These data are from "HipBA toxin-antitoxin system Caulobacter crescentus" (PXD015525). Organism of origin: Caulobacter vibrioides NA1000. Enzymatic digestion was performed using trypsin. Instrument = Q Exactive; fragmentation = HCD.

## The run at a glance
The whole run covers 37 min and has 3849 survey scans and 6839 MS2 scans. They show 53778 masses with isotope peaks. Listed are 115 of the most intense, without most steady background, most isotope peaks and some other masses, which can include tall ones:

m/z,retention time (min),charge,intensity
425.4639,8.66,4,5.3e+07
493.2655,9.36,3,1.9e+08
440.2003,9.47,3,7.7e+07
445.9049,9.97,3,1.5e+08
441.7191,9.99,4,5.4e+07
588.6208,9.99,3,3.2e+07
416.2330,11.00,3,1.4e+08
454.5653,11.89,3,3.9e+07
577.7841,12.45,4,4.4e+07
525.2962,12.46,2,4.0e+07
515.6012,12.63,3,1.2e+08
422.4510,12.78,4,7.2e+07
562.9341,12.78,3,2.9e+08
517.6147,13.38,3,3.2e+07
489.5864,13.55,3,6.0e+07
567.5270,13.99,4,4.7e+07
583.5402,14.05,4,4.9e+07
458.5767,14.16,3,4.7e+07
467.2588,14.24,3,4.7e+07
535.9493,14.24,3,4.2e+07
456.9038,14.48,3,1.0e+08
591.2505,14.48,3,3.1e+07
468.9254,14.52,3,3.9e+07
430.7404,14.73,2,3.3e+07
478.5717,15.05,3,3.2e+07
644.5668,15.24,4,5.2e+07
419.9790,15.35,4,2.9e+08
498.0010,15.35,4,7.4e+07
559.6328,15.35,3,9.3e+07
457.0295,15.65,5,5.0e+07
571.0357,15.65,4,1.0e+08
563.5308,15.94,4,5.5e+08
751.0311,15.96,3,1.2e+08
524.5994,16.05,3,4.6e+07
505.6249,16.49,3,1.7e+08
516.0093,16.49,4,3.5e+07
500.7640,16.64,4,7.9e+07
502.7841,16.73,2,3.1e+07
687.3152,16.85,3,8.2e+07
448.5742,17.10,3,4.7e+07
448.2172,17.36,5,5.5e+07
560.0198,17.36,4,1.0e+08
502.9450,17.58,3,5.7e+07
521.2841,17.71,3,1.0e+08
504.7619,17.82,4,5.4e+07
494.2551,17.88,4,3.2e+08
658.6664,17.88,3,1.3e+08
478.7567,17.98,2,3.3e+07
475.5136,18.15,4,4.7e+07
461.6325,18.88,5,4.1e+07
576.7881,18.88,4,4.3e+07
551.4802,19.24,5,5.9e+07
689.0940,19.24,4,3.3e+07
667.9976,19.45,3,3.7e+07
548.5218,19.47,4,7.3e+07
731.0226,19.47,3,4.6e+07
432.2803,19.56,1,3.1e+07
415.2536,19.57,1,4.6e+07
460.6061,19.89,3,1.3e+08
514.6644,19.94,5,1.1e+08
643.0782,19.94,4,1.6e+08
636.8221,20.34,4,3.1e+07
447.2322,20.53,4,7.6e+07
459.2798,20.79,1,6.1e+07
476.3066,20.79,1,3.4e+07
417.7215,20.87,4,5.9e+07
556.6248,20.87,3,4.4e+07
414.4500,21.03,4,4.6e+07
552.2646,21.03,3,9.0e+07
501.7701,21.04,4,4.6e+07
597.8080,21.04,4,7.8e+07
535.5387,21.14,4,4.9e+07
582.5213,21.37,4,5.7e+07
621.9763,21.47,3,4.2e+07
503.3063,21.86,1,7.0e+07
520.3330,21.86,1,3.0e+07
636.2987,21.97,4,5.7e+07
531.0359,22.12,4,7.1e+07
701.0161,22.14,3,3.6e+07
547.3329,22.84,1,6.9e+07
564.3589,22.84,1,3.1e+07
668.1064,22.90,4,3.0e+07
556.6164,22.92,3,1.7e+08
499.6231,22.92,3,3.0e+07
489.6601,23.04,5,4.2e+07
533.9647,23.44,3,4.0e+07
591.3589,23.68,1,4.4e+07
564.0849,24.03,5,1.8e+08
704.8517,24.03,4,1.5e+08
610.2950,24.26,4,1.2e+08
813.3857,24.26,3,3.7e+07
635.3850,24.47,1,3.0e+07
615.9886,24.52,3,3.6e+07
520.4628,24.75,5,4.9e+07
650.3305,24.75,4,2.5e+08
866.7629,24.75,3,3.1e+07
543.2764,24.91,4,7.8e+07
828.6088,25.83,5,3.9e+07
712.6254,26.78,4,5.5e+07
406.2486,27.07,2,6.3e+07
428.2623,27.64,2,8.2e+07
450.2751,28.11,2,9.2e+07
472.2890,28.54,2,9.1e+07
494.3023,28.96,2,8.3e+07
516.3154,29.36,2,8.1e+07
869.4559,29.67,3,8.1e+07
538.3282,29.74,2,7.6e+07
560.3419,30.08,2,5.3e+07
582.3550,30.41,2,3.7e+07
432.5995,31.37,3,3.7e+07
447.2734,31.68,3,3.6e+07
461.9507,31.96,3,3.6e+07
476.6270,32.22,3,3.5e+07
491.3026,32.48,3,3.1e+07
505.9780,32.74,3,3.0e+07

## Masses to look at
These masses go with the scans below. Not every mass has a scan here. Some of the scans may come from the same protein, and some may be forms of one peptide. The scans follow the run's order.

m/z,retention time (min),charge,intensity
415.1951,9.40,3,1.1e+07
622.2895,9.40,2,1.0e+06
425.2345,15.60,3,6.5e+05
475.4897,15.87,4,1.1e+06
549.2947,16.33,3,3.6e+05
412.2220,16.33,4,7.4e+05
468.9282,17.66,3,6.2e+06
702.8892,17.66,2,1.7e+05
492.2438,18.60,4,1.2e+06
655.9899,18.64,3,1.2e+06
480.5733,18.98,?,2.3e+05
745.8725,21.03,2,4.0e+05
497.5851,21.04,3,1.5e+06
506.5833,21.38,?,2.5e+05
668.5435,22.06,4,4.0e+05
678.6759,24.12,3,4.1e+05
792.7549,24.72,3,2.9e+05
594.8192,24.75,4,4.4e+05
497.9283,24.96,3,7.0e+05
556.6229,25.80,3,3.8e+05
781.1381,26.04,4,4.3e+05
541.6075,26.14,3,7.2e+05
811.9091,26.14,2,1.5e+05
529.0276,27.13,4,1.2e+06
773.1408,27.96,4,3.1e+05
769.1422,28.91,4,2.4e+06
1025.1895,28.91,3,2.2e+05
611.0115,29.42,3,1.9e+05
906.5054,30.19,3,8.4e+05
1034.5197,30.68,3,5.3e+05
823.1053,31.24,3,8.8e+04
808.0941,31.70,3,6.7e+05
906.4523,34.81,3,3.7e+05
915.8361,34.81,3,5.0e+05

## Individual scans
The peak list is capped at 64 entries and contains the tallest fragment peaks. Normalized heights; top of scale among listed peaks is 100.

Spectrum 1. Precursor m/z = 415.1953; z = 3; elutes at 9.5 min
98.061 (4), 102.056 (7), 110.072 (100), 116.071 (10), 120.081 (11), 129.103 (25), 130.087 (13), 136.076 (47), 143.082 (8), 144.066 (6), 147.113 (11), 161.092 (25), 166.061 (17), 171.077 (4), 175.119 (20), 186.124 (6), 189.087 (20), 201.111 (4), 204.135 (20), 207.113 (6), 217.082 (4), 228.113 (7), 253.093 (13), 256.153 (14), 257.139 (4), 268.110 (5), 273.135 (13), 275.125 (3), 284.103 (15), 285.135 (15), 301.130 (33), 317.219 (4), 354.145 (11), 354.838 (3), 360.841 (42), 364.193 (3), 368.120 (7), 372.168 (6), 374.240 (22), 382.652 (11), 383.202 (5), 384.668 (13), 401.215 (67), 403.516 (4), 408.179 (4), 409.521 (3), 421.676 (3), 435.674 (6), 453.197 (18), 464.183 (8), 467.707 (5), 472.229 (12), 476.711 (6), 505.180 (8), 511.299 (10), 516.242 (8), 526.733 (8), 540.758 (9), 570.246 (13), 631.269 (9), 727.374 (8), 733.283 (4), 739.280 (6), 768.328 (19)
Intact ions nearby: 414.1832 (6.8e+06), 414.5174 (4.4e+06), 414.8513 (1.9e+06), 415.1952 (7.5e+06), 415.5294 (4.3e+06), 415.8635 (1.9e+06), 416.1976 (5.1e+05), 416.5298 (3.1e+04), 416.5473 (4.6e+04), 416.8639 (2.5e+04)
Fragment assignments:
147.113,y_1
204.135,y_2
317.219,y_3
374.240,y_4
511.299,y_5
256.153,y_5++
727.374,y_7
364.193,y_7++
472.229,y_9++
540.758,y_10++
360.841,y_10+++
301.130,b_2
733.283,b_6
435.674,b_7++
464.183,b_8++
129.103,y_1-H2O
130.087,y_1-NH3
186.124,y_2-H2O
273.135,a_2
409.521,precursor-NH3+++
102.056,Imm-E
110.072,Imm-H
136.076,Imm-Y
Peptide: YHDTSEHGLGK - 99%
From: Porin (CCNA_02741, A0A0H3CBE4)
Further peaks fit a co-eluting peptide: TSFHHDDPER, 3+, precursor 414.18. Ions: y_1 175.119, b_2 189.087, y_3 401.215, y_4 516.242, y_5 631.269, y_6 768.328

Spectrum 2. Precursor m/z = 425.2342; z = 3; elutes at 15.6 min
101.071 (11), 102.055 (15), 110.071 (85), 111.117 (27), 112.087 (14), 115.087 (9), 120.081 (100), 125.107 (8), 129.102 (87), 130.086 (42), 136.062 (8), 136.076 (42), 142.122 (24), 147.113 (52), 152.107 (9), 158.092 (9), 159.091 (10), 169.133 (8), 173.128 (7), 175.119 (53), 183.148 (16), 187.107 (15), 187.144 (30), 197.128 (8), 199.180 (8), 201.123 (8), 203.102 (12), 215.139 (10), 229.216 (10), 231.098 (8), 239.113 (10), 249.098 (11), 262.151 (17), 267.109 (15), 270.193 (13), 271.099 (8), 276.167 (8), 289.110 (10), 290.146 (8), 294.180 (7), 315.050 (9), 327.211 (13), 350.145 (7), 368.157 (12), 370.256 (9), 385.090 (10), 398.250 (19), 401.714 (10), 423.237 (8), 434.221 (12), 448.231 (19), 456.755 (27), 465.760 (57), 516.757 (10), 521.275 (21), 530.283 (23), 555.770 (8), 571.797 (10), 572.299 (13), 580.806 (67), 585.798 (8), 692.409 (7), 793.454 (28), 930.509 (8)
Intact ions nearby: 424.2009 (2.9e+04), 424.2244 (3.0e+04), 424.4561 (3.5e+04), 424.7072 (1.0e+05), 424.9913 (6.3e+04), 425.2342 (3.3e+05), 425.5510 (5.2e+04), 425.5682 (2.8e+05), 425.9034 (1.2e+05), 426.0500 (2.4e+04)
Fragment assignments:
147.113,y_1
294.180,y_2
692.409,y_5
793.454,y_6
930.509,y_7
465.760,y_7++
530.283,y_8++
580.806,y_9++
215.139,b_2
434.221,b_7++
129.102,y_1-H2O
130.086,y_1-NH3
456.755,y_7-H2O++
521.275,y_8-H2O++
571.797,y_9-H2O++
572.299,y_9-NH3++
197.128,b_2-H2O
187.144,a_2
203.102,internal TE-CO
231.098,internal TE
239.113,internal HT
249.098,internal EH-H2O
267.109,internal EH
270.193,internal RL
350.145,internal TEH-H2O
368.157,internal TEH
102.055,Imm-E
110.071,Imm-H
112.087,Imm-R-NH3
120.081,Imm-F
Peptide: LTEHTERLFK - 99%
From: Branched-chain-amino-acid aminotransferase (ilvE, A0A0H3CB77)

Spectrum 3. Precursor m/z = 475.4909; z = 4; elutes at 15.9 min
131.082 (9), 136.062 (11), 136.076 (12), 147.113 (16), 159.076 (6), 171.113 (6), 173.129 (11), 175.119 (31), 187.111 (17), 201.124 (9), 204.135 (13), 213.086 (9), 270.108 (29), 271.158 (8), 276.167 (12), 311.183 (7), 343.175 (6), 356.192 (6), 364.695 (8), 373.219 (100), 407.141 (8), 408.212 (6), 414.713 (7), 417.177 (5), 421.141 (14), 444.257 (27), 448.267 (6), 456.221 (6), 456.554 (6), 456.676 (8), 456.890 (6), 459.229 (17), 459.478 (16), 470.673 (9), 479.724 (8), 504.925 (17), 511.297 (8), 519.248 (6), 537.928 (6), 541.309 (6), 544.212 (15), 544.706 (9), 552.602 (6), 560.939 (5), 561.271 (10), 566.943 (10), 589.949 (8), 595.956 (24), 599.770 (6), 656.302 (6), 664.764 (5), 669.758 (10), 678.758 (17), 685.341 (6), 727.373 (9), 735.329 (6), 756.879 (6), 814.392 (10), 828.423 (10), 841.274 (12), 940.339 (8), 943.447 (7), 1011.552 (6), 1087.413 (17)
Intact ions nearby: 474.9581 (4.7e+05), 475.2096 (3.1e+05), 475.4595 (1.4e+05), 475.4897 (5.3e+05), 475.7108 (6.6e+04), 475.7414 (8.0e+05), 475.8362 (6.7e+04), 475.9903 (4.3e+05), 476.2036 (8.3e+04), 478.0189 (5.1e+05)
Compared with scan 1, the neutral mass is about 655.37 Da heavier. Shared peaks include that scan's y_1, y_2, y_5 and y_7.
Fragment assignments:
147.113,y_1
204.135,y_2
511.297,y_5
727.373,y_7
828.423,y_8
414.713,y_8++
943.447,y_9
756.879,y_13++
504.925,y_13+++
814.392,y_14++
566.943,y_15+++
595.956,y_16+++
201.124,b_2
187.111,y_2-NH3
173.129,a_2
136.076,Imm-Y
Peptide: LSADLRYHDTSEHGLGK - 99%
From: Porin (CCNA_02741, A0A0H3CBE4)

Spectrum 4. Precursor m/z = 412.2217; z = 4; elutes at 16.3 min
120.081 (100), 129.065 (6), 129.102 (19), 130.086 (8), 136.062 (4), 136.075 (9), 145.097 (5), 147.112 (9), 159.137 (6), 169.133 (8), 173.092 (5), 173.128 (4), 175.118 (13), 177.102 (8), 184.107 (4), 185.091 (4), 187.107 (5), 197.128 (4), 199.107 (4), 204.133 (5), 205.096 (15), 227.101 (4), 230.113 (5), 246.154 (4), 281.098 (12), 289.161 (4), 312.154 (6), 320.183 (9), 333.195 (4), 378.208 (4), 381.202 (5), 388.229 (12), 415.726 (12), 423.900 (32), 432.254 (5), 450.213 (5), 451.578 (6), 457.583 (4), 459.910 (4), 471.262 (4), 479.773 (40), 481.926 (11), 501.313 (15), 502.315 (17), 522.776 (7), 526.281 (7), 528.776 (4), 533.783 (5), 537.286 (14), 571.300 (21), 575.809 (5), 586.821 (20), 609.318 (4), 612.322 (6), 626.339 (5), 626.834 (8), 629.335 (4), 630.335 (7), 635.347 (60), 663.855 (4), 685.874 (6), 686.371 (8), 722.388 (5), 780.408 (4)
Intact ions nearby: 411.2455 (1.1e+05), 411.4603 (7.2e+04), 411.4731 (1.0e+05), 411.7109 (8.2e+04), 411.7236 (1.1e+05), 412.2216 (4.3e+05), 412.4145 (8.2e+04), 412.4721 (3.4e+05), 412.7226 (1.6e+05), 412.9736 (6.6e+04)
Fragment assignments:
147.112,y_1
204.133,y_2
479.773,y_8++
320.183,y_8+++
537.286,y_9++
586.821,y_10++
635.347,y_11++
423.900,y_11+++
685.874,y_12++
457.583,y_12+++
205.096,b_2
129.102,y_1-H2O
130.086,y_1-NH3
187.107,y_2-NH3
471.262,y_8-NH3++
528.776,y_9-NH3++
626.339,y_11-H2O++
626.834,y_11-NH3++
177.102,a_2
129.065,internal GA
145.097,internal AT-CO
169.133,internal PV-CO
173.092,internal AT
197.128,internal PV
199.107,internal TP
230.113,internal GAT
312.154,internal PVD
120.081,Imm-F
686.371,y_12++ iso1
Peptide: FGATPVDERVVRDGK - 99%
From: AraC-family transcriptional regulator (CCNA_01858, A0A0H3C7L0)

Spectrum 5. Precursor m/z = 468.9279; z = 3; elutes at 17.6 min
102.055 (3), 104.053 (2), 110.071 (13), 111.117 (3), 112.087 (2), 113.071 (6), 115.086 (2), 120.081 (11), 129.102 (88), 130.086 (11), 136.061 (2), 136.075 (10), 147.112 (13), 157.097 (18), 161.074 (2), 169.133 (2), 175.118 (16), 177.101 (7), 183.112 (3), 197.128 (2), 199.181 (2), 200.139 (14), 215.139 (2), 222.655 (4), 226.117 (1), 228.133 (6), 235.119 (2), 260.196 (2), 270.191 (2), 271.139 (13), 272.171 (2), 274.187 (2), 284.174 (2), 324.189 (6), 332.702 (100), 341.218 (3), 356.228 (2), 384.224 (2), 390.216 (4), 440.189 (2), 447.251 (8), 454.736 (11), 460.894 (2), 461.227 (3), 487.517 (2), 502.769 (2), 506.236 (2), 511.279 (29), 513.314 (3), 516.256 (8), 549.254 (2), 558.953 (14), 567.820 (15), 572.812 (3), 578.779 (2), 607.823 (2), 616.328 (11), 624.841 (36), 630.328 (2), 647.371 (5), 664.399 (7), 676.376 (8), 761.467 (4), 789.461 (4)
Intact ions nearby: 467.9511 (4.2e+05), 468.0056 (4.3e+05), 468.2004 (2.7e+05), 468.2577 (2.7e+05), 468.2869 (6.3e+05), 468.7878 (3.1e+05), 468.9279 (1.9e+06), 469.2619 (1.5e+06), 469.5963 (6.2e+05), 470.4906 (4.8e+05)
Fragment assignments:
175.118,y_1
274.187,y_2
284.174,y_4++
664.399,y_5
332.702,y_5++
390.216,y_6++
454.736,y_7++
511.279,y_8++
567.820,y_9++
624.841,y_10++
157.097,b_2
271.139,b_3
384.224,b_4
647.371,y_5-NH3
324.189,y_5-NH3++
502.769,y_8-NH3++
616.328,y_10-NH3++
129.102,a_2
356.228,a_4
200.139,internal NL-CO
228.133,internal NL
235.119,internal PH
341.218,internal NLL
102.055,Imm-E
110.071,Imm-H
112.087,Imm-R-NH3
Peptide: GVNLLEDPHRVR - 99%
From: Zn-dependent protease family protein (CCNA_00311, A0A0H3C495)

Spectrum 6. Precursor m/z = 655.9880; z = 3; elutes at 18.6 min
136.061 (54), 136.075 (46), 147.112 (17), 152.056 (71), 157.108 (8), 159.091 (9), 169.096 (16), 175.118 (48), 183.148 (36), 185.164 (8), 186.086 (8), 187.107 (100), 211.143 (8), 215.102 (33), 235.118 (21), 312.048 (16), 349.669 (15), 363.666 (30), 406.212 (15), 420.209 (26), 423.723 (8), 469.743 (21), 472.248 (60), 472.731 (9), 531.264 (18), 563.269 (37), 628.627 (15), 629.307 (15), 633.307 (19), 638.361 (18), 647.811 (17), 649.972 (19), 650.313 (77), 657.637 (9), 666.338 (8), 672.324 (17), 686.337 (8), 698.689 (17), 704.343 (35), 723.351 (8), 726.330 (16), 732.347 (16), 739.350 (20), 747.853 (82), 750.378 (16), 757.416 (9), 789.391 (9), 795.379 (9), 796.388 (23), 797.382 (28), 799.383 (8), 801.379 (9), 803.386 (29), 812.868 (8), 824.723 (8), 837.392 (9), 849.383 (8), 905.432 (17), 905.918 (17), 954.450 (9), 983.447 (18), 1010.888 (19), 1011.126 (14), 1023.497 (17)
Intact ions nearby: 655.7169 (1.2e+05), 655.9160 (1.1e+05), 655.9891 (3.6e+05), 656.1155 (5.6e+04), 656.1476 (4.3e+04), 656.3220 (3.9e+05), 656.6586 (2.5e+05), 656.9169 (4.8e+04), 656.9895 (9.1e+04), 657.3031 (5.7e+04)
Fragment assignments:
175.118,y_1
633.307,y_5
704.343,y_6
1023.497,y_9
647.811,y_11++
747.853,y_13++
905.432,y_16++
472.248,b_4
672.324,b_6
739.350,b_14++
803.386,b_15++
157.108,y_1-H2O
686.337,y_6-H2O
983.447,b_9-NH3
649.972,precursor-H2O+++
650.313,precursor-NH3+++
136.075,Imm-Y
159.091,Imm-W
Peptide: RLSDAERDGYVASGQWR - 99%
From: dTTP/UTP pyrophosphatase (CC_2342, Q9A5V5)

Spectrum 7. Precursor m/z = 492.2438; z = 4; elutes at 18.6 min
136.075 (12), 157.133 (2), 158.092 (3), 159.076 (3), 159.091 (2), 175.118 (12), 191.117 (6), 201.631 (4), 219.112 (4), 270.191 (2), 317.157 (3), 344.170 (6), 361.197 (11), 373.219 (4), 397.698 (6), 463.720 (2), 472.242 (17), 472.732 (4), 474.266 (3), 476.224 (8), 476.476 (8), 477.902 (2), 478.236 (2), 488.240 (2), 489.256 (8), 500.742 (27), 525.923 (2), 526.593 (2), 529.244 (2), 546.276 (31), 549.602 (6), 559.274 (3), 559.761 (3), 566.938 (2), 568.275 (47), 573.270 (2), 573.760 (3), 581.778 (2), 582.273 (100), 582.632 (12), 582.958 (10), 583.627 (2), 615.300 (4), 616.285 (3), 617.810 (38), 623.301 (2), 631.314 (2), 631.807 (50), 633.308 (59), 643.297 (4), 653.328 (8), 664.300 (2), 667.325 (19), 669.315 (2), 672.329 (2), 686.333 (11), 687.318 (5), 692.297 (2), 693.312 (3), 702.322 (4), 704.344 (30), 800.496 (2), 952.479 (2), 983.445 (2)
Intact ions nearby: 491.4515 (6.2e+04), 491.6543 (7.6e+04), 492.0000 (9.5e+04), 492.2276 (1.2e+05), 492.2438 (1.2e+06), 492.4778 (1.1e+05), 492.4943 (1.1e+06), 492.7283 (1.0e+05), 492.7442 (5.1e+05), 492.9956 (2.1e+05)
Same neutral mass as scan 6, in a different charge state and at about the same time. Shared peaks include scan 6's b_6, y_1, y_5 and y_6.
Fragment assignments:
175.118,y_1
361.197,y_2
489.256,y_3
546.276,y_4
633.308,y_5
317.157,y_5++
704.344,y_6
270.191,b_2
672.329,b_6
500.742,b_9++
582.273,b_10++
631.807,b_11++
667.325,b_12++
158.092,y_1-NH3
344.170,y_2-NH3
529.244,y_4-NH3
615.300,y_5-H2O
616.285,y_5-NH3
686.333,y_6-H2O
687.318,y_6-NH3
463.720,b_8-NH3++
983.445,b_9-NH3
573.270,b_10-H2O++
573.760,b_10-NH3++
702.322,b_13-NH3++
159.076,internal AS
136.075,Imm-Y
159.091,Imm-W
Peptide: RLSDAERDGYVASGQWR - 99%
From: dTTP/UTP pyrophosphatase (CC_2342, Q9A5V5)

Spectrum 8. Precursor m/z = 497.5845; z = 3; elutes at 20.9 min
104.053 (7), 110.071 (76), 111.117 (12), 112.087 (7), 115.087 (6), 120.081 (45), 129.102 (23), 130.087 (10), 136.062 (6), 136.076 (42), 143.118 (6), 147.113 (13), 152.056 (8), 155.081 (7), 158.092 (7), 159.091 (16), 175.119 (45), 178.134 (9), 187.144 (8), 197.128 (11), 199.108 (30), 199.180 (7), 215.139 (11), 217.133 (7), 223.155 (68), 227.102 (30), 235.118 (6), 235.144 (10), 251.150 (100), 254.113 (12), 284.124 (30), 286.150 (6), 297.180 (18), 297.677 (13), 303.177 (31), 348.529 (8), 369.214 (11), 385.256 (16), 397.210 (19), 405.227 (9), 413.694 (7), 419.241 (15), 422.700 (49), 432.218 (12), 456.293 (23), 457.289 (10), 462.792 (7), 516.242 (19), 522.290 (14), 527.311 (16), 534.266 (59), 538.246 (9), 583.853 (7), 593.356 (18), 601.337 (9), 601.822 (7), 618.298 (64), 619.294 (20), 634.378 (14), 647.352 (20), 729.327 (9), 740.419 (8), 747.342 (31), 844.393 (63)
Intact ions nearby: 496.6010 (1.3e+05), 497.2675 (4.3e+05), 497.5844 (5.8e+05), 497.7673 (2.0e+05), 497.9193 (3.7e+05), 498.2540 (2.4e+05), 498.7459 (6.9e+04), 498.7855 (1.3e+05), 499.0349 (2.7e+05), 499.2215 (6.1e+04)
Fragment assignments:
175.119,y_1
303.177,y_2
432.218,y_3
618.298,y_4
747.342,y_5
844.393,y_6
422.700,y_6++
251.150,b_2
405.227,b_4
534.266,b_5
647.352,b_6
158.092,y_1-NH3
286.150,y_2-NH3
729.327,y_5-H2O
413.694,y_6-H2O++
223.155,a_2
155.081,internal PG
199.108,internal PE-CO
227.102,internal PE
284.124,internal PGE
397.210,internal IPGE
110.071,Imm-H
112.087,Imm-R-NH3
159.091,Imm-W
Peptide: HIPGEIPEWEQR - 99%
From: Putative NAD(P)H nitroreductase (CCNA_02736, A0A0H3CCZ5)

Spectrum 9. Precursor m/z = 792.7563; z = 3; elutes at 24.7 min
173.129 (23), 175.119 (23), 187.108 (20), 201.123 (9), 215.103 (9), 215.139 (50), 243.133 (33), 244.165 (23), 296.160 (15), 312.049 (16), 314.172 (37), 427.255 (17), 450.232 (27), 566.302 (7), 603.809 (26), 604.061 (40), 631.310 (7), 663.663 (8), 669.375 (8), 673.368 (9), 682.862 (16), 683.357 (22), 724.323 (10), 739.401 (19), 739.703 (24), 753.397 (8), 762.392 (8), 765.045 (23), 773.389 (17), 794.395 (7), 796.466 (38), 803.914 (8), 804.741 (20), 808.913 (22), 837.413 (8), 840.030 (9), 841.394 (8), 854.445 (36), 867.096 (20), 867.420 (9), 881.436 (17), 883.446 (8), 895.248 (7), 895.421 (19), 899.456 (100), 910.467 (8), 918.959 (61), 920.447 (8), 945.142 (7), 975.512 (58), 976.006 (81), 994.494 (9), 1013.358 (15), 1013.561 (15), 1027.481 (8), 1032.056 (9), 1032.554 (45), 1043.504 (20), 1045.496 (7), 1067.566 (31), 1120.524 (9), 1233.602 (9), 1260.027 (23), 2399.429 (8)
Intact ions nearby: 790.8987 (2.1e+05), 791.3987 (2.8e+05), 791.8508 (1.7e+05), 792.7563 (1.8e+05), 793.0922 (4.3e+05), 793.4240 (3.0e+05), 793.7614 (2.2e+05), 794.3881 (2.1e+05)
Fragment assignments:
175.119,y_1
673.368,y_6
899.456,y_8
450.232,y_8++
753.397,y_13++
803.914,y_14++
854.445,y_15++
918.959,y_16++
975.512,y_17++
1032.056,y_18++
1067.566,y_19++
243.133,b_2
314.172,b_3
427.255,b_4
669.375,b_6
682.862,b_12++
739.401,b_13++
881.436,y_8-H2O
566.302,y_10-H2O++
631.310,y_11-NH3++
910.467,y_16-NH3++
296.160,b_3-H2O
215.139,a_2
976.006,y_17++ iso1
Peptide: ELALLETTAREHLPENAEIAR - 99%
From: Uncharacterized protein (CCNA_01929, A0A0H3C938)
Further peaks fit a co-eluting peptide: SLEAEGHIPGELVFGVDEHNPK, 3+, precursor 792.06. Ions: b_2 201.123, y_2 244.165, b_7 724.323, b_8 837.413, y_8 895.421, b_11 1120.524, b_12 1233.602

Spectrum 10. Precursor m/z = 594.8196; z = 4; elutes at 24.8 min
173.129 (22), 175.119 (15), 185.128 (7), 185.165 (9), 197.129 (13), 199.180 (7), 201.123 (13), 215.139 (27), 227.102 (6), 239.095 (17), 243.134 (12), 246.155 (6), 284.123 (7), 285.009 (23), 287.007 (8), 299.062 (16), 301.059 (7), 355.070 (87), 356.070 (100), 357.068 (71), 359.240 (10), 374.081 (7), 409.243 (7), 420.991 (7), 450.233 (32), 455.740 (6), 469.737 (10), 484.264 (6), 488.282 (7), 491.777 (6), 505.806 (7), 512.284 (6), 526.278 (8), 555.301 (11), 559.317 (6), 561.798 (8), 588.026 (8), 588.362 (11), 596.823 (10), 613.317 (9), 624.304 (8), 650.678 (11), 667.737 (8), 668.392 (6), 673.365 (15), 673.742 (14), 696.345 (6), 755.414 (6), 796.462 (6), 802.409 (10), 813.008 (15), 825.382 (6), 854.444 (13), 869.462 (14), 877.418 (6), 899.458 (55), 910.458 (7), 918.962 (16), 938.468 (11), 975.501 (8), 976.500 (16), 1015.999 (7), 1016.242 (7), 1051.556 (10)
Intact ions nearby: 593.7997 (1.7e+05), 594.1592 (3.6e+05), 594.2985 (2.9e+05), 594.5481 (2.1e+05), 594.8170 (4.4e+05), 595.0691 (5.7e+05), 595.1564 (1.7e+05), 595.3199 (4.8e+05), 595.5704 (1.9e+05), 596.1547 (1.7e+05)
The same neutral mass as scan 9, at another charge and at about the same time. The peaks in common include that scan's b_2, y_1, y_6, y_8, y_8++, y_15++, y_16++ and y_17++.
Fragment assignments:
175.119,y_1
246.155,y_2
359.240,y_3
488.282,y_4
559.317,y_5
673.365,y_6
802.409,y_7
899.458,y_8
450.233,y_8++
854.444,y_15++
918.962,y_16++
975.501,y_17++
650.678,y_17+++
243.134,b_2
910.458,y_16-NH3++
409.243,b_4-H2O
215.139,a_2
Peptide: ELALLETTAREHLPENAEIAR - 99%
From: Uncharacterized protein (CCNA_01929, A0A0H3C938)

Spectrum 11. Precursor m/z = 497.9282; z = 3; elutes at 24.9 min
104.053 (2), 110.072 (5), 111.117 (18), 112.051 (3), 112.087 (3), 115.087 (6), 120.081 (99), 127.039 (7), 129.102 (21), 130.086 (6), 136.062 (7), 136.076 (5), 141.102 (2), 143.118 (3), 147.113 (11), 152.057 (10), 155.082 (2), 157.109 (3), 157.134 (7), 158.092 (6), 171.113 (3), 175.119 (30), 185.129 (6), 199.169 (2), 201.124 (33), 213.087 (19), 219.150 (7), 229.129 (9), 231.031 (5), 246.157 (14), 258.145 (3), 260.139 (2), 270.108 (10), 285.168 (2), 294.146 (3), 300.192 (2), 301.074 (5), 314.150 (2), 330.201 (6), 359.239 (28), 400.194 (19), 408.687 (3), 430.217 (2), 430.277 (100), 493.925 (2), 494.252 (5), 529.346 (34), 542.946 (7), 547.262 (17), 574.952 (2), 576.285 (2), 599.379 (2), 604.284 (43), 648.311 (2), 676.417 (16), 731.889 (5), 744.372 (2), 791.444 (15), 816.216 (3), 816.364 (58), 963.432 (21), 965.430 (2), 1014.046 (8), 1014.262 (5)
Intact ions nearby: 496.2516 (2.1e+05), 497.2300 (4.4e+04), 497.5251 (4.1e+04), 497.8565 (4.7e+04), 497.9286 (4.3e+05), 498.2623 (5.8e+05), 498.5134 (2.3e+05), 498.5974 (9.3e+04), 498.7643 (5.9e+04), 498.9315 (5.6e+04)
Fragment assignments:
175.119,y_1
246.157,y_2
359.239,y_3
430.277,y_4
529.346,y_5
676.417,y_6
791.444,y_7
285.168,b_2
400.194,b_3
547.262,b_4
604.284,b_5
816.364,b_7
408.687,b_7++
963.432,b_8
157.109,y_1-H2O
158.092,y_1-NH3
229.129,y_2-NH3
330.201,y_6-NH3++
576.285,a_5
143.118,internal VA-CO
155.082,internal GP
157.134,internal AL-CO
171.113,internal VA
185.129,internal AL
213.087,internal PD
270.108,internal GPD
112.087,Imm-R-NH3
120.081,Imm-F
Peptide: RQDFGPDFVALAR - 99%
From: Uncharacterized protein (CCNA_01929, A0A0H3C938)

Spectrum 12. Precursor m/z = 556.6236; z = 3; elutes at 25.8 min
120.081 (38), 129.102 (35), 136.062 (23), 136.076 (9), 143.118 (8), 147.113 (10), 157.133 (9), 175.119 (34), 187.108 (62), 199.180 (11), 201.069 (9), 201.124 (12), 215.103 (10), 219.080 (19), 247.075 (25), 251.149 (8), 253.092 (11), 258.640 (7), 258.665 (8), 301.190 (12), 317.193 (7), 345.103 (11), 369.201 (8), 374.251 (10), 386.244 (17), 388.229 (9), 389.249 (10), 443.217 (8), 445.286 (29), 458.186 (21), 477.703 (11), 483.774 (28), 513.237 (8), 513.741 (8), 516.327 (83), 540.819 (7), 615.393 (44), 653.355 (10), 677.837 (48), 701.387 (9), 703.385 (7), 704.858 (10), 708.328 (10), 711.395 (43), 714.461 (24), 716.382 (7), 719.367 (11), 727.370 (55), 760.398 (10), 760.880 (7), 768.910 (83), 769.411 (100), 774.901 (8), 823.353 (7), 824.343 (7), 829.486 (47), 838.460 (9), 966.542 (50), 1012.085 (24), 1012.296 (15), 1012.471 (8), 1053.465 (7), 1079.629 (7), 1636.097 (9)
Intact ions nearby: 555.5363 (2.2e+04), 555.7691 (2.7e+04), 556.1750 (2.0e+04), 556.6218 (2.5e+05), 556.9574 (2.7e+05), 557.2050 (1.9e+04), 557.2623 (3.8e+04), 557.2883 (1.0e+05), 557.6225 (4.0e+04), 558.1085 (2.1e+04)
Fragment assignments:
147.113,y_1
374.251,y_3
445.286,y_4
516.327,y_5
258.665,y_5++
615.393,y_6
714.461,y_7
829.486,y_8
966.542,y_9
483.774,y_9++
1079.629,y_10
711.395,y_13++
768.910,y_14++
247.075,b_2
477.703,b_8++
1053.465,b_9
129.102,y_1-H2O
760.398,y_14-NH3++
219.080,a_2
187.108,internal DV-CO
215.103,internal DV
251.149,internal LH
253.092,internal HD
345.103,internal DDN
458.186,internal DDNL
769.411,y_14++ iso1
Peptide: MDDNLLHDVVAAARK - 99%
From: Zn-dependent protease family protein (CCNA_00311, A0A0H3C495)

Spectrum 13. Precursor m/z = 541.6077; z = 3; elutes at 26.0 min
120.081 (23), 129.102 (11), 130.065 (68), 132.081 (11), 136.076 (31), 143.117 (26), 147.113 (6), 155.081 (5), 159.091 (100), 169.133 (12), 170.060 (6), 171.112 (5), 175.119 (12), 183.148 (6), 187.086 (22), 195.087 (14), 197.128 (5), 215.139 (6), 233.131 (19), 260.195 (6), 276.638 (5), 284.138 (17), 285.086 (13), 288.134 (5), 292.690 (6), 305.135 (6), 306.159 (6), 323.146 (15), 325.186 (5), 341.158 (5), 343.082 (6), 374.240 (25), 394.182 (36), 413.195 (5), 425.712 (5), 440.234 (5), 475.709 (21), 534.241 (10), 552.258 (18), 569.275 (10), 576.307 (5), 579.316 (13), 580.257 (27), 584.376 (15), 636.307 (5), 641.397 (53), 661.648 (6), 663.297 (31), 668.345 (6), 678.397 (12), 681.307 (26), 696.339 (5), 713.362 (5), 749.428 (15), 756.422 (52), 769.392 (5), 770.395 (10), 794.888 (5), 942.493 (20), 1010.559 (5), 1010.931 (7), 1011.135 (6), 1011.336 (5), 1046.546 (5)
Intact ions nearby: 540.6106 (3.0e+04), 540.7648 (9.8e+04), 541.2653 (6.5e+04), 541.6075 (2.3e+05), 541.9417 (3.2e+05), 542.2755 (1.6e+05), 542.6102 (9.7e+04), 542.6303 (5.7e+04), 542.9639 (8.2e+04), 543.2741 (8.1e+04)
Fragment assignments:
147.113,y_1
260.195,y_2
374.240,y_3
584.376,y_5
292.690,y_5++
641.397,y_6
756.422,y_7
942.493,y_8
195.087,b_2
323.146,b_3
394.182,b_4
580.257,b_5
681.307,b_6
341.158,b_6++
129.102,y_1-H2O
305.135,b_3-H2O
663.297,b_6-H2O
155.081,internal GP
288.134,internal WT
325.186,internal PIN
159.091,Imm-W
Peptide: HGQAWTWDGPINLK - 99%
From: Queuine tRNA-ribosyltransferase (tgt, Q9A7Y1)

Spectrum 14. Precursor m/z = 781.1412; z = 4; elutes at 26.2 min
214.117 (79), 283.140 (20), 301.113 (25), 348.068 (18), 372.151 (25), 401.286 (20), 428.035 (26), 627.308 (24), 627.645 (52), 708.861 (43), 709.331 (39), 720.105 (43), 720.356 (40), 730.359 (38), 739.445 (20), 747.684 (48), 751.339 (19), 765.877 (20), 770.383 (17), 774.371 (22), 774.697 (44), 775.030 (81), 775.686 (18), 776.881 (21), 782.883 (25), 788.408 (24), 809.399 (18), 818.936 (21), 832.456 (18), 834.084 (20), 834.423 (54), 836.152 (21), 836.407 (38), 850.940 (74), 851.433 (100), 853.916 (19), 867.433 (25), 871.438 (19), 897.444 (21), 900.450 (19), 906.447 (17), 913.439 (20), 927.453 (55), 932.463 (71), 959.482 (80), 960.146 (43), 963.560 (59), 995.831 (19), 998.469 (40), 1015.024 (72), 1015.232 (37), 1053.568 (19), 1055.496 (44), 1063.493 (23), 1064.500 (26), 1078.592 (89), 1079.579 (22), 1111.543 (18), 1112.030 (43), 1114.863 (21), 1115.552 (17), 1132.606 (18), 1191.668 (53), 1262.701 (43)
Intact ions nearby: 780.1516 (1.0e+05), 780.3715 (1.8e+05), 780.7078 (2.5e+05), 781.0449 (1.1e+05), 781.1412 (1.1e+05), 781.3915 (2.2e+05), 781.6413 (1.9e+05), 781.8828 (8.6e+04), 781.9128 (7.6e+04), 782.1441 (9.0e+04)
Fragment assignments:
765.877,y_13++
850.940,y_15++
932.463,y_16++
709.331,y_18+++
1112.030,y_19++
959.482,y_24+++
1111.543,b_10
853.916,b_15++
818.936,y_15-CH4SO++
776.881,precursor-NH3++++
Peptide: SASPPIKW[Dioxidation]PDFYGIDM[Oxidation]PEREQLLAANK - 35%; other - 65%
From: Amidophosphoribosyltransferase (purF, A0A0H3C8U0), if the peptide is right

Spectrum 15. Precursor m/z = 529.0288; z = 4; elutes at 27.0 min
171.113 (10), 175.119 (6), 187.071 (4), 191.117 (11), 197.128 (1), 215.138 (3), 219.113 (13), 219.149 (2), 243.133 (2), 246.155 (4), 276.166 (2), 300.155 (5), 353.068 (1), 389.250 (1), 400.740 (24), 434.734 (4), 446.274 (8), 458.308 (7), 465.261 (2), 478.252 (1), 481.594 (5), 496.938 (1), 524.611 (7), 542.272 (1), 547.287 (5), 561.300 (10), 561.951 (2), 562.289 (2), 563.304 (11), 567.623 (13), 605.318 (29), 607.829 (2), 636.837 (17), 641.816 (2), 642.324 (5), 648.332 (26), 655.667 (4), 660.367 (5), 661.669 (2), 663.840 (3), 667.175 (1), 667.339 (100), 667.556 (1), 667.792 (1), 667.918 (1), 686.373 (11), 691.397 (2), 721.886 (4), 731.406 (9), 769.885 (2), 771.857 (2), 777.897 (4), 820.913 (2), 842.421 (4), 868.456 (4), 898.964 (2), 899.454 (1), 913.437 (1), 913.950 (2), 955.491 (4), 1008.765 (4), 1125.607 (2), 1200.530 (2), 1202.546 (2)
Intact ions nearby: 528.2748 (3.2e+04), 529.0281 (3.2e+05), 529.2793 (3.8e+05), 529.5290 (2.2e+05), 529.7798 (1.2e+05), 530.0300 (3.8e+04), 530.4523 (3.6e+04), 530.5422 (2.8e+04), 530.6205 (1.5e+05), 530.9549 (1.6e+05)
Fragment assignments:
175.119,y_1
458.308,y_4
400.740,y_7++
465.261,y_8++
607.829,y_10++
721.886,y_12++
481.594,y_12+++
524.611,y_13+++
567.623,y_14+++
605.318,y_15+++
648.332,y_16+++
667.339,y_17+++
171.113,b_2
300.155,b_3
663.840,y_11-NH3++
777.897,y_13-NH3++
842.421,y_14-NH3++
898.964,y_15-NH3++
187.071,internal GE
215.138,internal EL-CO
243.133,internal EL
Peptide: LGELEEVEREEARDLGLR - 99%
From: Zn-dependent protease family protein (CCNA_00311, A0A0H3C495)

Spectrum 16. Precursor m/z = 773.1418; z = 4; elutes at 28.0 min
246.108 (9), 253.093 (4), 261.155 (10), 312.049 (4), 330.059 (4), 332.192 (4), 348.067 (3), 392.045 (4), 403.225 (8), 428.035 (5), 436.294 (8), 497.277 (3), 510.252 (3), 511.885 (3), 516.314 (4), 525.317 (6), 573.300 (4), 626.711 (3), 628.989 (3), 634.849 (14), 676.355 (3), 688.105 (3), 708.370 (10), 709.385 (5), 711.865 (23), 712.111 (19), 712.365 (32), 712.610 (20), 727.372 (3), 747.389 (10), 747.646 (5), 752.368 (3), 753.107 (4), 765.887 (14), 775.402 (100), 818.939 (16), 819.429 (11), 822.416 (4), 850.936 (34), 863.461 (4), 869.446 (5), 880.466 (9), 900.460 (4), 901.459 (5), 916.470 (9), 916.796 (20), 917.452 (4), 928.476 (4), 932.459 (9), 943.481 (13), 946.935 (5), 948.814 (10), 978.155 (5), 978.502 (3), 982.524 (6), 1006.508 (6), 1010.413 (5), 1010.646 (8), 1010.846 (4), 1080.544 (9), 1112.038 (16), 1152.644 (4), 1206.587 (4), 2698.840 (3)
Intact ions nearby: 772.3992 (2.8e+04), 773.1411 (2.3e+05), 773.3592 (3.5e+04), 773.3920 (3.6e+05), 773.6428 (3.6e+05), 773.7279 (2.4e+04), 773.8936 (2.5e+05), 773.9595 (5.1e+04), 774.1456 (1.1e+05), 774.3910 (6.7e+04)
Fragment assignments:
261.155,y_2
332.192,y_3
403.225,y_4
516.314,y_5
634.849,y_11++
708.370,y_12++
765.887,y_13++
822.416,y_14++
850.936,y_15++
932.459,y_16++
1112.038,y_19++
916.470,y_23+++
948.814,y_24+++
711.865,y_24++++
246.108,b_3
818.939,y_15-CH4SO++
900.460,y_16-CH4SO++
525.317,internal PIKW
712.111,y_24++++ iso1
712.365,y_24++++ iso2
712.610,y_24++++ iso3
Peptide: SASPPIKWPDFYGIDM[Oxidation]PEREQLLAANK - 99%
From: Amidophosphoribosyltransferase (purF, A0A0H3C8U0)

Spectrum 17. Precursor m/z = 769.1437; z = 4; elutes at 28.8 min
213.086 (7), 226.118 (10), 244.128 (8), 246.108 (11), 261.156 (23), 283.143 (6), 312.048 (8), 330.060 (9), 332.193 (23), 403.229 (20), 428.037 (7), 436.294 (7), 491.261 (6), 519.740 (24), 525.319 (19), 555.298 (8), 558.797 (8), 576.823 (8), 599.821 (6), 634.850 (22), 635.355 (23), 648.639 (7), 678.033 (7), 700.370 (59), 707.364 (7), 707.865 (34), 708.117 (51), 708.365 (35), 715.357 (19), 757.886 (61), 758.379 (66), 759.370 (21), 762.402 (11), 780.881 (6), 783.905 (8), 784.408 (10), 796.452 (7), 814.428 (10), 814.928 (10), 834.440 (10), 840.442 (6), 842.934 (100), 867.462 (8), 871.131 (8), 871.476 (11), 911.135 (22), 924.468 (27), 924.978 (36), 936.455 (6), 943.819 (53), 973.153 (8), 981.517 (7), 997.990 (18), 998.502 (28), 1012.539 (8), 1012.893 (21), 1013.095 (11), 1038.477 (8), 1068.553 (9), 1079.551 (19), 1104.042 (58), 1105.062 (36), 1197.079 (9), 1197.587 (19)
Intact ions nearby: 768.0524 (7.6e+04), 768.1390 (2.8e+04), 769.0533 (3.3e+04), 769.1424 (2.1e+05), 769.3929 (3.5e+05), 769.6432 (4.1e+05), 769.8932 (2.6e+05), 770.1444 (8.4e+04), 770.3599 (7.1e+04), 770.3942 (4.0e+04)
Relative to scan 16, the neutral mass is about 15.99 Da lighter. Shared peaks include scan 16's b_3, y_2, y_3, y_4 and y_11++. Moved by the same mass, divided by the ion's charge: scan 16's y_12++ to 700.370, y_13++ to 757.886, y_14++ to 814.428, y_15++ to 842.934, y_16++ to 924.468.
Fragment assignments:
261.156,y_2
332.193,y_3
403.229,y_4
634.850,y_11++
700.370,y_12++
757.886,y_13++
814.428,y_14++
842.934,y_15++
924.468,y_16++
1104.042,y_19++
1197.079,y_20++
911.135,y_23+++
707.865,y_24++++
246.108,b_3
867.462,b_8
1079.551,b_10
244.128,y_2-NH3
213.086,internal PD
436.294,internal PPIK
525.319,internal PIKW
635.355,y_11++ iso1
708.117,y_24++++ iso1
708.365,y_24++++ iso2
814.928,y_14++ iso1
924.978,y_16++ iso1
1197.587,y_20++ iso1
Peptide: SASPPIKWPDFYGIDMPEREQLLAANK - 99%
From: Amidophosphoribosyltransferase (purF, A0A0H3C8U0)

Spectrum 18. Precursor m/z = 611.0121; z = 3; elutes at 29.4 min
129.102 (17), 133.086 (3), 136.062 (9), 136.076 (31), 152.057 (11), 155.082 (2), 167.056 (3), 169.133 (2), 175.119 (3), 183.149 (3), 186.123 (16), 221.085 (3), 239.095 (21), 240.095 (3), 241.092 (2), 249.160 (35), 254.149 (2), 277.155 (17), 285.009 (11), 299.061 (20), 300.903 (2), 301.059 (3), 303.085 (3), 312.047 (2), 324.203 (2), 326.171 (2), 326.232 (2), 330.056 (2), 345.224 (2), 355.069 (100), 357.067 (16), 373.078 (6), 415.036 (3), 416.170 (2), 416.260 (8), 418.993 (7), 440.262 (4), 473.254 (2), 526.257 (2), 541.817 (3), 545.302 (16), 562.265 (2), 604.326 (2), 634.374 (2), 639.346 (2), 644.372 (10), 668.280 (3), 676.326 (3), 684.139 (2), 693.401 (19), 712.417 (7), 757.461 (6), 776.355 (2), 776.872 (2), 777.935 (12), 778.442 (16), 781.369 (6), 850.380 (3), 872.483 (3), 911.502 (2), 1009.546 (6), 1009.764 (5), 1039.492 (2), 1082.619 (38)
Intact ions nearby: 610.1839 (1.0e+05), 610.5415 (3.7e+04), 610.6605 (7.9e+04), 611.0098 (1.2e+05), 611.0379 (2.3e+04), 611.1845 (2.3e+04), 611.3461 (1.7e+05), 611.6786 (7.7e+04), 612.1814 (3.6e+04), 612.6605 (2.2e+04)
Fragment assignments:
175.119,y_1
345.224,y_3
416.260,y_4
545.302,y_5
644.372,y_6
757.461,y_7
872.483,y_8
1082.619,y_10
541.817,y_10++
634.374,y_12++
712.417,y_14++
777.935,y_15++
277.155,b_2
249.160,a_2
326.171,internal PID
136.076,Imm-Y
778.442,y_15++ iso1
Peptide: YLMGVGKPIDLVEAVAR - 99%
From: Queuine tRNA-ribosyltransferase (tgt, Q9A7Y1)

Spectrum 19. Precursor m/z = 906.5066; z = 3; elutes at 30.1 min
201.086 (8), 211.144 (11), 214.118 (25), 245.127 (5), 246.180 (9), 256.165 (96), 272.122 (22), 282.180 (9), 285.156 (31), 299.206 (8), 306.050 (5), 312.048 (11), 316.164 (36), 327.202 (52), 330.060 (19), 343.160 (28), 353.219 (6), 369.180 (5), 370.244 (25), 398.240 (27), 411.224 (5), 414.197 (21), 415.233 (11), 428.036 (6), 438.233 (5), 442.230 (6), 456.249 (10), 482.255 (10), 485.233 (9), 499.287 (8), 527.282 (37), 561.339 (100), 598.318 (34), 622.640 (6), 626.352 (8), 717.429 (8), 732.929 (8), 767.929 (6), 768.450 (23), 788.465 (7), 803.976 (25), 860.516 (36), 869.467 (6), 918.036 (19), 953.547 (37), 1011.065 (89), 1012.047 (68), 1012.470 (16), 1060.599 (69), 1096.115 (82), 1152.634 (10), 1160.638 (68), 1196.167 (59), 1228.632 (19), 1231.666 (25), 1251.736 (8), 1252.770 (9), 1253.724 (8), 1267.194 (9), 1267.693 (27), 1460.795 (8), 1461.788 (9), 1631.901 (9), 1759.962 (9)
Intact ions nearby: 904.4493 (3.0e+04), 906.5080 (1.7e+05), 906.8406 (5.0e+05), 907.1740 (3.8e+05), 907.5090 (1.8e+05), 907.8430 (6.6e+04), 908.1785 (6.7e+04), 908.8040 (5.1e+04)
Fragment assignments:
246.180,y_2
561.339,y_5
717.429,y_7
788.465,y_8
1251.736,y_13
732.929,y_15++
768.450,y_16++
803.976,y_17++
860.516,y_18++
918.036,y_19++
953.547,y_20++
1011.065,y_21++
1060.599,y_22++
1096.115,y_23++
1160.638,y_24++
1196.167,y_25++
1231.666,y_26++
1267.194,y_27++
256.165,b_3
327.202,b_4
398.240,b_5
527.282,b_6
598.318,b_7
299.206,y_3-H2O
370.244,a_5
499.287,a_6
201.086,internal AE
211.144,internal PL
214.118,internal AAA
245.127,internal PF
272.122,internal AAE
282.180,internal PLA
316.164,internal PFA
343.160,internal AAAE
415.233,internal VPFA
Peptide: ALAAAEAVDADLAAGRPVGPLAGVPFAVK - 99%
From: AtzE family amidohydrolase (CCNA_02696, A0A0H3CAH9)

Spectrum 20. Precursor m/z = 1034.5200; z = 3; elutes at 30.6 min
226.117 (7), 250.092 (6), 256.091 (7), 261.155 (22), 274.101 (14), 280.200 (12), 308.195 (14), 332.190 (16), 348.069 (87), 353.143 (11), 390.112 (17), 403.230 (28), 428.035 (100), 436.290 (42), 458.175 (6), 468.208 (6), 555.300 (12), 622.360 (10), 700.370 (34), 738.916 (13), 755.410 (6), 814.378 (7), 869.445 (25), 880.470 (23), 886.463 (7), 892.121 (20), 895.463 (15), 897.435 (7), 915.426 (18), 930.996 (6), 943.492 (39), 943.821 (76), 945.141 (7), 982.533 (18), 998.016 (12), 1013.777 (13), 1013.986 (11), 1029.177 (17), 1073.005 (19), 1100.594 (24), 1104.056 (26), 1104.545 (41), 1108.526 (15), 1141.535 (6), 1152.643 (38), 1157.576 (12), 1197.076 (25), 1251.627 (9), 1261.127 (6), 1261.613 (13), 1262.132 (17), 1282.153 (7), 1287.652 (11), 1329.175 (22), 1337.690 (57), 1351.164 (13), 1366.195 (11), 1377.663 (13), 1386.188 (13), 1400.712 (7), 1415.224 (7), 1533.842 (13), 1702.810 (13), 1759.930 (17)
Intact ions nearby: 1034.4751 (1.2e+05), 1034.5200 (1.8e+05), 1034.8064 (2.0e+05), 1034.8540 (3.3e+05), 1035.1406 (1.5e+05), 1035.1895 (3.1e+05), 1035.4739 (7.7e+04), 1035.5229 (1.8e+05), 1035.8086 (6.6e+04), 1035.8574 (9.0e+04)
Fragment assignments:
261.155,y_2
332.190,y_3
403.230,y_4
700.370,y_12++
1197.076,y_20++
1261.127,y_21++
1366.195,y_23++
274.101,b_3
468.208,b_5
895.463,b_8
1702.810,b_15
1108.526,b_19++
256.091,b_3-H2O
353.143,b_4-H2O
308.195,internal PPI
436.290,internal PPIK
Peptide: [Formyl]-SASPPIKWPDFYGIDMPEREQLLAANK - 35%; other - 65%
From: Amidophosphoribosyltransferase (purF, A0A0H3C8U0), if the peptide is right

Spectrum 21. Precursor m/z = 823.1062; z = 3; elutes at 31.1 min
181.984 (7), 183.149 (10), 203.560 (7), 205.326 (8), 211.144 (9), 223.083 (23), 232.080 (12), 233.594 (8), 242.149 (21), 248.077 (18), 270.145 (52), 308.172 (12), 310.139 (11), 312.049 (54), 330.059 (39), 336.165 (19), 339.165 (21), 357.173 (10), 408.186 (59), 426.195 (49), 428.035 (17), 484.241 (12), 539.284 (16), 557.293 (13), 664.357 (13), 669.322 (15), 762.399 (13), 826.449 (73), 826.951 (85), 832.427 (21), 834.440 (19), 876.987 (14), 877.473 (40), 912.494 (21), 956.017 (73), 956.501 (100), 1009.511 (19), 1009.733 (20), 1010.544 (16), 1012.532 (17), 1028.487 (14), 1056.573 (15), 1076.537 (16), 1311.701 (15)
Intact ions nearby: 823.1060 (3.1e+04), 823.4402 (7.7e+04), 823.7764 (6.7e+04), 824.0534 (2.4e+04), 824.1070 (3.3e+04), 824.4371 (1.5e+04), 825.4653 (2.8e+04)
Fragment assignments:
664.357,y_12++
826.449,y_16++
876.987,y_17++
912.494,y_18++
956.017,y_19++
270.145,b_2
357.173,b_3
557.293,b_5
1012.532,b_10
339.165,b_3-H2O
426.195,b_4-H2O
539.284,b_5-H2O
242.149,a_2
826.951,y_16++ iso1
Peptide: [Formyl]-QLSSLSATPVGASMVHDLVAATRK - 40%; other - 60%
From: Uncharacterized protein (CCNA_03941, A0A0H3IZC6), if the peptide is right

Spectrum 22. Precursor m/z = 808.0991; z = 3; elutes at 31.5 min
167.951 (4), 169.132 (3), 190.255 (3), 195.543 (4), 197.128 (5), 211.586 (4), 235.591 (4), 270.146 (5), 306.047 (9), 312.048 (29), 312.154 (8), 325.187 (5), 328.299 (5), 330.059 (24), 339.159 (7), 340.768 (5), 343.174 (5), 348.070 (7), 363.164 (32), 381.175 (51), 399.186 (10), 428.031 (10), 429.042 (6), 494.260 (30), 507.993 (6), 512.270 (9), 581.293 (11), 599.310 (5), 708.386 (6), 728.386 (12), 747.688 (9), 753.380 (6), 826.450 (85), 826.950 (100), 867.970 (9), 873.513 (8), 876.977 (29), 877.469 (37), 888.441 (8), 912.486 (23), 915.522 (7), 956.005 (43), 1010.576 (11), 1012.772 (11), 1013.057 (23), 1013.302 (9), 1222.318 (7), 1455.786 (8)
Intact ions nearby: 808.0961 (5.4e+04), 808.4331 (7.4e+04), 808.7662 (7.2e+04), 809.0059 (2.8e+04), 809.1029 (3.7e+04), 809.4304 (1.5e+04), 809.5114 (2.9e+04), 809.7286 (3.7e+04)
Fragment assignments:
873.513,y_8
1010.576,y_9
1455.786,y_14
728.386,y_14++
826.450,y_16++
876.977,y_17++
912.486,y_18++
956.005,y_19++
312.154,b_3
399.186,b_4
512.270,b_5
599.310,b_6
867.970,y_17-H2O++
381.175,b_4-H2O
494.260,b_5-H2O
581.293,b_6-H2O
753.380,b_8-H2O
197.128,a_2
270.146,internal ATP
325.187,internal PVGA
826.950,y_16++ iso1
Peptide: [Gln->pyro-Glu]-QLSSLSATPVGASMVHDLVAATRK - 90%
From: Uncharacterized protein (CCNA_03941, A0A0H3IZC6)

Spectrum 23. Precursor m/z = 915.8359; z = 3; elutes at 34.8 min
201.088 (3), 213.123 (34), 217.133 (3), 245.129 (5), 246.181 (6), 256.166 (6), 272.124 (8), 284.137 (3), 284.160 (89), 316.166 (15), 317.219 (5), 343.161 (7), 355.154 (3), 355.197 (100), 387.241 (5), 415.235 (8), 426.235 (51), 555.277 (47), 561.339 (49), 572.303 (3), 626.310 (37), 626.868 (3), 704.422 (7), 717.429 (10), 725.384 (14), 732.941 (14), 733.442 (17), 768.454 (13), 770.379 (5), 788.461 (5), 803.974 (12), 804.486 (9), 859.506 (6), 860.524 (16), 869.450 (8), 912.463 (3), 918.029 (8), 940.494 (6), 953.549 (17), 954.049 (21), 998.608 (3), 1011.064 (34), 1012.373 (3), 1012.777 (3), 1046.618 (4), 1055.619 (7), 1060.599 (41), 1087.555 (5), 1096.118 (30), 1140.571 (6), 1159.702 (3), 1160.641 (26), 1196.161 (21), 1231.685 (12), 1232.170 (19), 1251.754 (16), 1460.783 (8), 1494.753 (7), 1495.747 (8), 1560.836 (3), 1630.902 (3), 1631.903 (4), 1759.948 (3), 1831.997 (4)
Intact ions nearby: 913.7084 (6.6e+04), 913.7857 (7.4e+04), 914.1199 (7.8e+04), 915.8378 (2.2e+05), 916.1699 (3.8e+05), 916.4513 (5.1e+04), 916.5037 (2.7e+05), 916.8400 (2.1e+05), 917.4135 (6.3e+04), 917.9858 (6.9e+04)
Compared with scan 19, this peptide measures about 27.99 Da heavier. Recurring here: scan 19's y_19++, y_20++, y_21++, y_22++, y_23++, y_24++, y_25++ and y_26++. Moved by the same mass: that scan's b_3 to 284.160, b_4 to 355.197, b_5 to 426.235, b_6 to 555.277, b_7 to 626.310.
Fragment assignments:
246.181,y_2
317.219,y_3
561.339,y_5
717.429,y_7
788.461,y_8
998.608,y_10
1055.619,y_11
1251.754,y_13
704.422,y_14++
732.941,y_15++
768.454,y_16++
803.974,y_17++
860.524,y_18++
918.029,y_19++
953.549,y_20++
1011.064,y_21++
1060.599,y_22++
1096.118,y_23++
1160.641,y_24++
1196.161,y_25++
1231.685,y_26++
213.123,b_2
284.160,b_3
355.197,b_4
426.235,b_5
555.277,b_6
626.310,b_7
725.384,b_8
1494.753,b_16
256.166,a_3
201.088,internal AE
217.133,internal PF-CO
245.129,internal PF
272.124,internal AAE
316.166,internal PFA
343.161,internal AAAE
415.235,internal VPFA
733.442,y_15++ iso1
954.049,y_20++ iso1
1495.747,b_16 iso1
Peptide: [Formyl]-ALAAAEAVDADLAAGRPVGPLAGVPFAVK - 90%
From: AtzE family amidohydrolase (CCNA_02696, A0A0H3CAH9)

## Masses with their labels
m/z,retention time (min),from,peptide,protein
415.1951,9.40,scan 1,YHDTSEHGLGK,Porin (A0A0H3CBE4)
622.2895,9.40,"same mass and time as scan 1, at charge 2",YHDTSEHGLGK,Porin (A0A0H3CBE4)
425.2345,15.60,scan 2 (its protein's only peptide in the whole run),LTEHTERLFK,ilvE (rests on one peptide)
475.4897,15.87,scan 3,LSADLRYHDTSEHGLGK,Porin (A0A0H3CBE4)
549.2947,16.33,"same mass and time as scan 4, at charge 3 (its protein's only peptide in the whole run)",FGATPVDERVVRDGK,AraC-family transcriptional regulator (A0A0H3C7L0) (rests on one peptide)
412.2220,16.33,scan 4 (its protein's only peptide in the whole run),FGATPVDERVVRDGK,AraC-family transcriptional regulator (A0A0H3C7L0) (rests on one peptide)
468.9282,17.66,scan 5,GVNLLEDPHRVR,Zn-dependent protease family protein (A0A0H3C495)
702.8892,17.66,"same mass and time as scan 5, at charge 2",GVNLLEDPHRVR,Zn-dependent protease family protein (A0A0H3C495)
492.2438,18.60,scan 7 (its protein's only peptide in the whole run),RLSDAERDGYVASGQWR,CC_2342 (rests on one peptide)
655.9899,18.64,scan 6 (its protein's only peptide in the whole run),RLSDAERDGYVASGQWR,CC_2342 (rests on one peptide)
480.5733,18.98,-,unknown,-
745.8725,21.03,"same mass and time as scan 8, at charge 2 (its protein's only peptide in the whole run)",HIPGEIPEWEQR,Putative NAD(P)H nitroreductase (A0A0H3CCZ5) (rests on one peptide)
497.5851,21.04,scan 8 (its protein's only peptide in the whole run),HIPGEIPEWEQR,Putative NAD(P)H nitroreductase (A0A0H3CCZ5) (rests on one peptide)
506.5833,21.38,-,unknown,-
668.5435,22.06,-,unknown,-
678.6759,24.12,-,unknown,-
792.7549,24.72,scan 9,ELALLETTAREHLPENAEIAR,Uncharacterized protein (A0A0H3C938)
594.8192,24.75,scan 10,ELALLETTAREHLPENAEIAR,Uncharacterized protein (A0A0H3C938)
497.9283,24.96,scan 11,RQDFGPDFVALAR,Uncharacterized protein (A0A0H3C938)
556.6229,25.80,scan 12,MDDNLLHDVVAAARK,Zn-dependent protease family protein (A0A0H3C495)
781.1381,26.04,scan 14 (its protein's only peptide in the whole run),SASPPIKW[Dioxidation]PDFYGIDM[Oxidation]PEREQLLAANK (only a guess),"purF, if the peptide is right (rests on one peptide)"
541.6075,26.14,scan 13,HGQAWTWDGPINLK,tgt
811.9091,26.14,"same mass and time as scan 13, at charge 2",HGQAWTWDGPINLK,tgt
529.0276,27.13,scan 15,LGELEEVEREEARDLGLR,Zn-dependent protease family protein (A0A0H3C495)
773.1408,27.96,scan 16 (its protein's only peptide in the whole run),SASPPIKWPDFYGIDM[Oxidation]PEREQLLAANK,purF (rests on one peptide)
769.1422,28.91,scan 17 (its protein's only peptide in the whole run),SASPPIKWPDFYGIDMPEREQLLAANK,purF (rests on one peptide)
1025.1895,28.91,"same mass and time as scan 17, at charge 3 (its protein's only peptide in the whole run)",SASPPIKWPDFYGIDMPEREQLLAANK,purF (rests on one peptide)
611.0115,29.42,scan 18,YLMGVGKPIDLVEAVAR,tgt
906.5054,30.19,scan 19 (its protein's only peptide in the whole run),ALAAAEAVDADLAAGRPVGPLAGVPFAVK,AtzE family amidohydrolase (A0A0H3CAH9) (rests on one peptide)
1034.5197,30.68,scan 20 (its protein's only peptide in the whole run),[Formyl]-SASPPIKWPDFYGIDMPEREQLLAANK (only a guess),"purF, if the peptide is right (rests on one peptide)"
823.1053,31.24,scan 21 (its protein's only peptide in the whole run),[Formyl]-QLSSLSATPVGASMVHDLVAATRK (only a guess),"Uncharacterized protein (A0A0H3IZC6), if the peptide is right (rests on one peptide)"
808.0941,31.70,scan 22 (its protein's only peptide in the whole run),[Gln->pyro-Glu]-QLSSLSATPVGASMVHDLVAATRK,Uncharacterized protein (A0A0H3IZC6) (rests on one peptide)
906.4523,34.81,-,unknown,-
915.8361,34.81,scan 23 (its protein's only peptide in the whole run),[Formyl]-ALAAAEAVDADLAAGRPVGPLAGVPFAVK,AtzE family amidohydrolase (A0A0H3CAH9) (rests on one peptide)

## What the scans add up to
- Scans 1 and 3: 2 peptides of Porin (CCNA_02741, A0A0H3CBE4). These scans cover residues 200-216 of its 230 residues.
- Scans 5, 12 and 15: 3 peptides of Zn-dependent protease family protein (CCNA_00311, A0A0H3C495). These scans cover residues 1-15, 37-54 and 273-284 of its 443 residues.
- Scans 9, 10 and 11: 2 peptides of Uncharacterized protein (CCNA_01929, A0A0H3C938). These scans cover residues 38-58 and 83-95 of its 134 residues.
- Scans 13 and 18: 2 peptides of Queuine tRNA-ribosyltransferase (tgt, Q9A7Y1). These scans cover residues 245-261 and 277-290 of its 371 residues.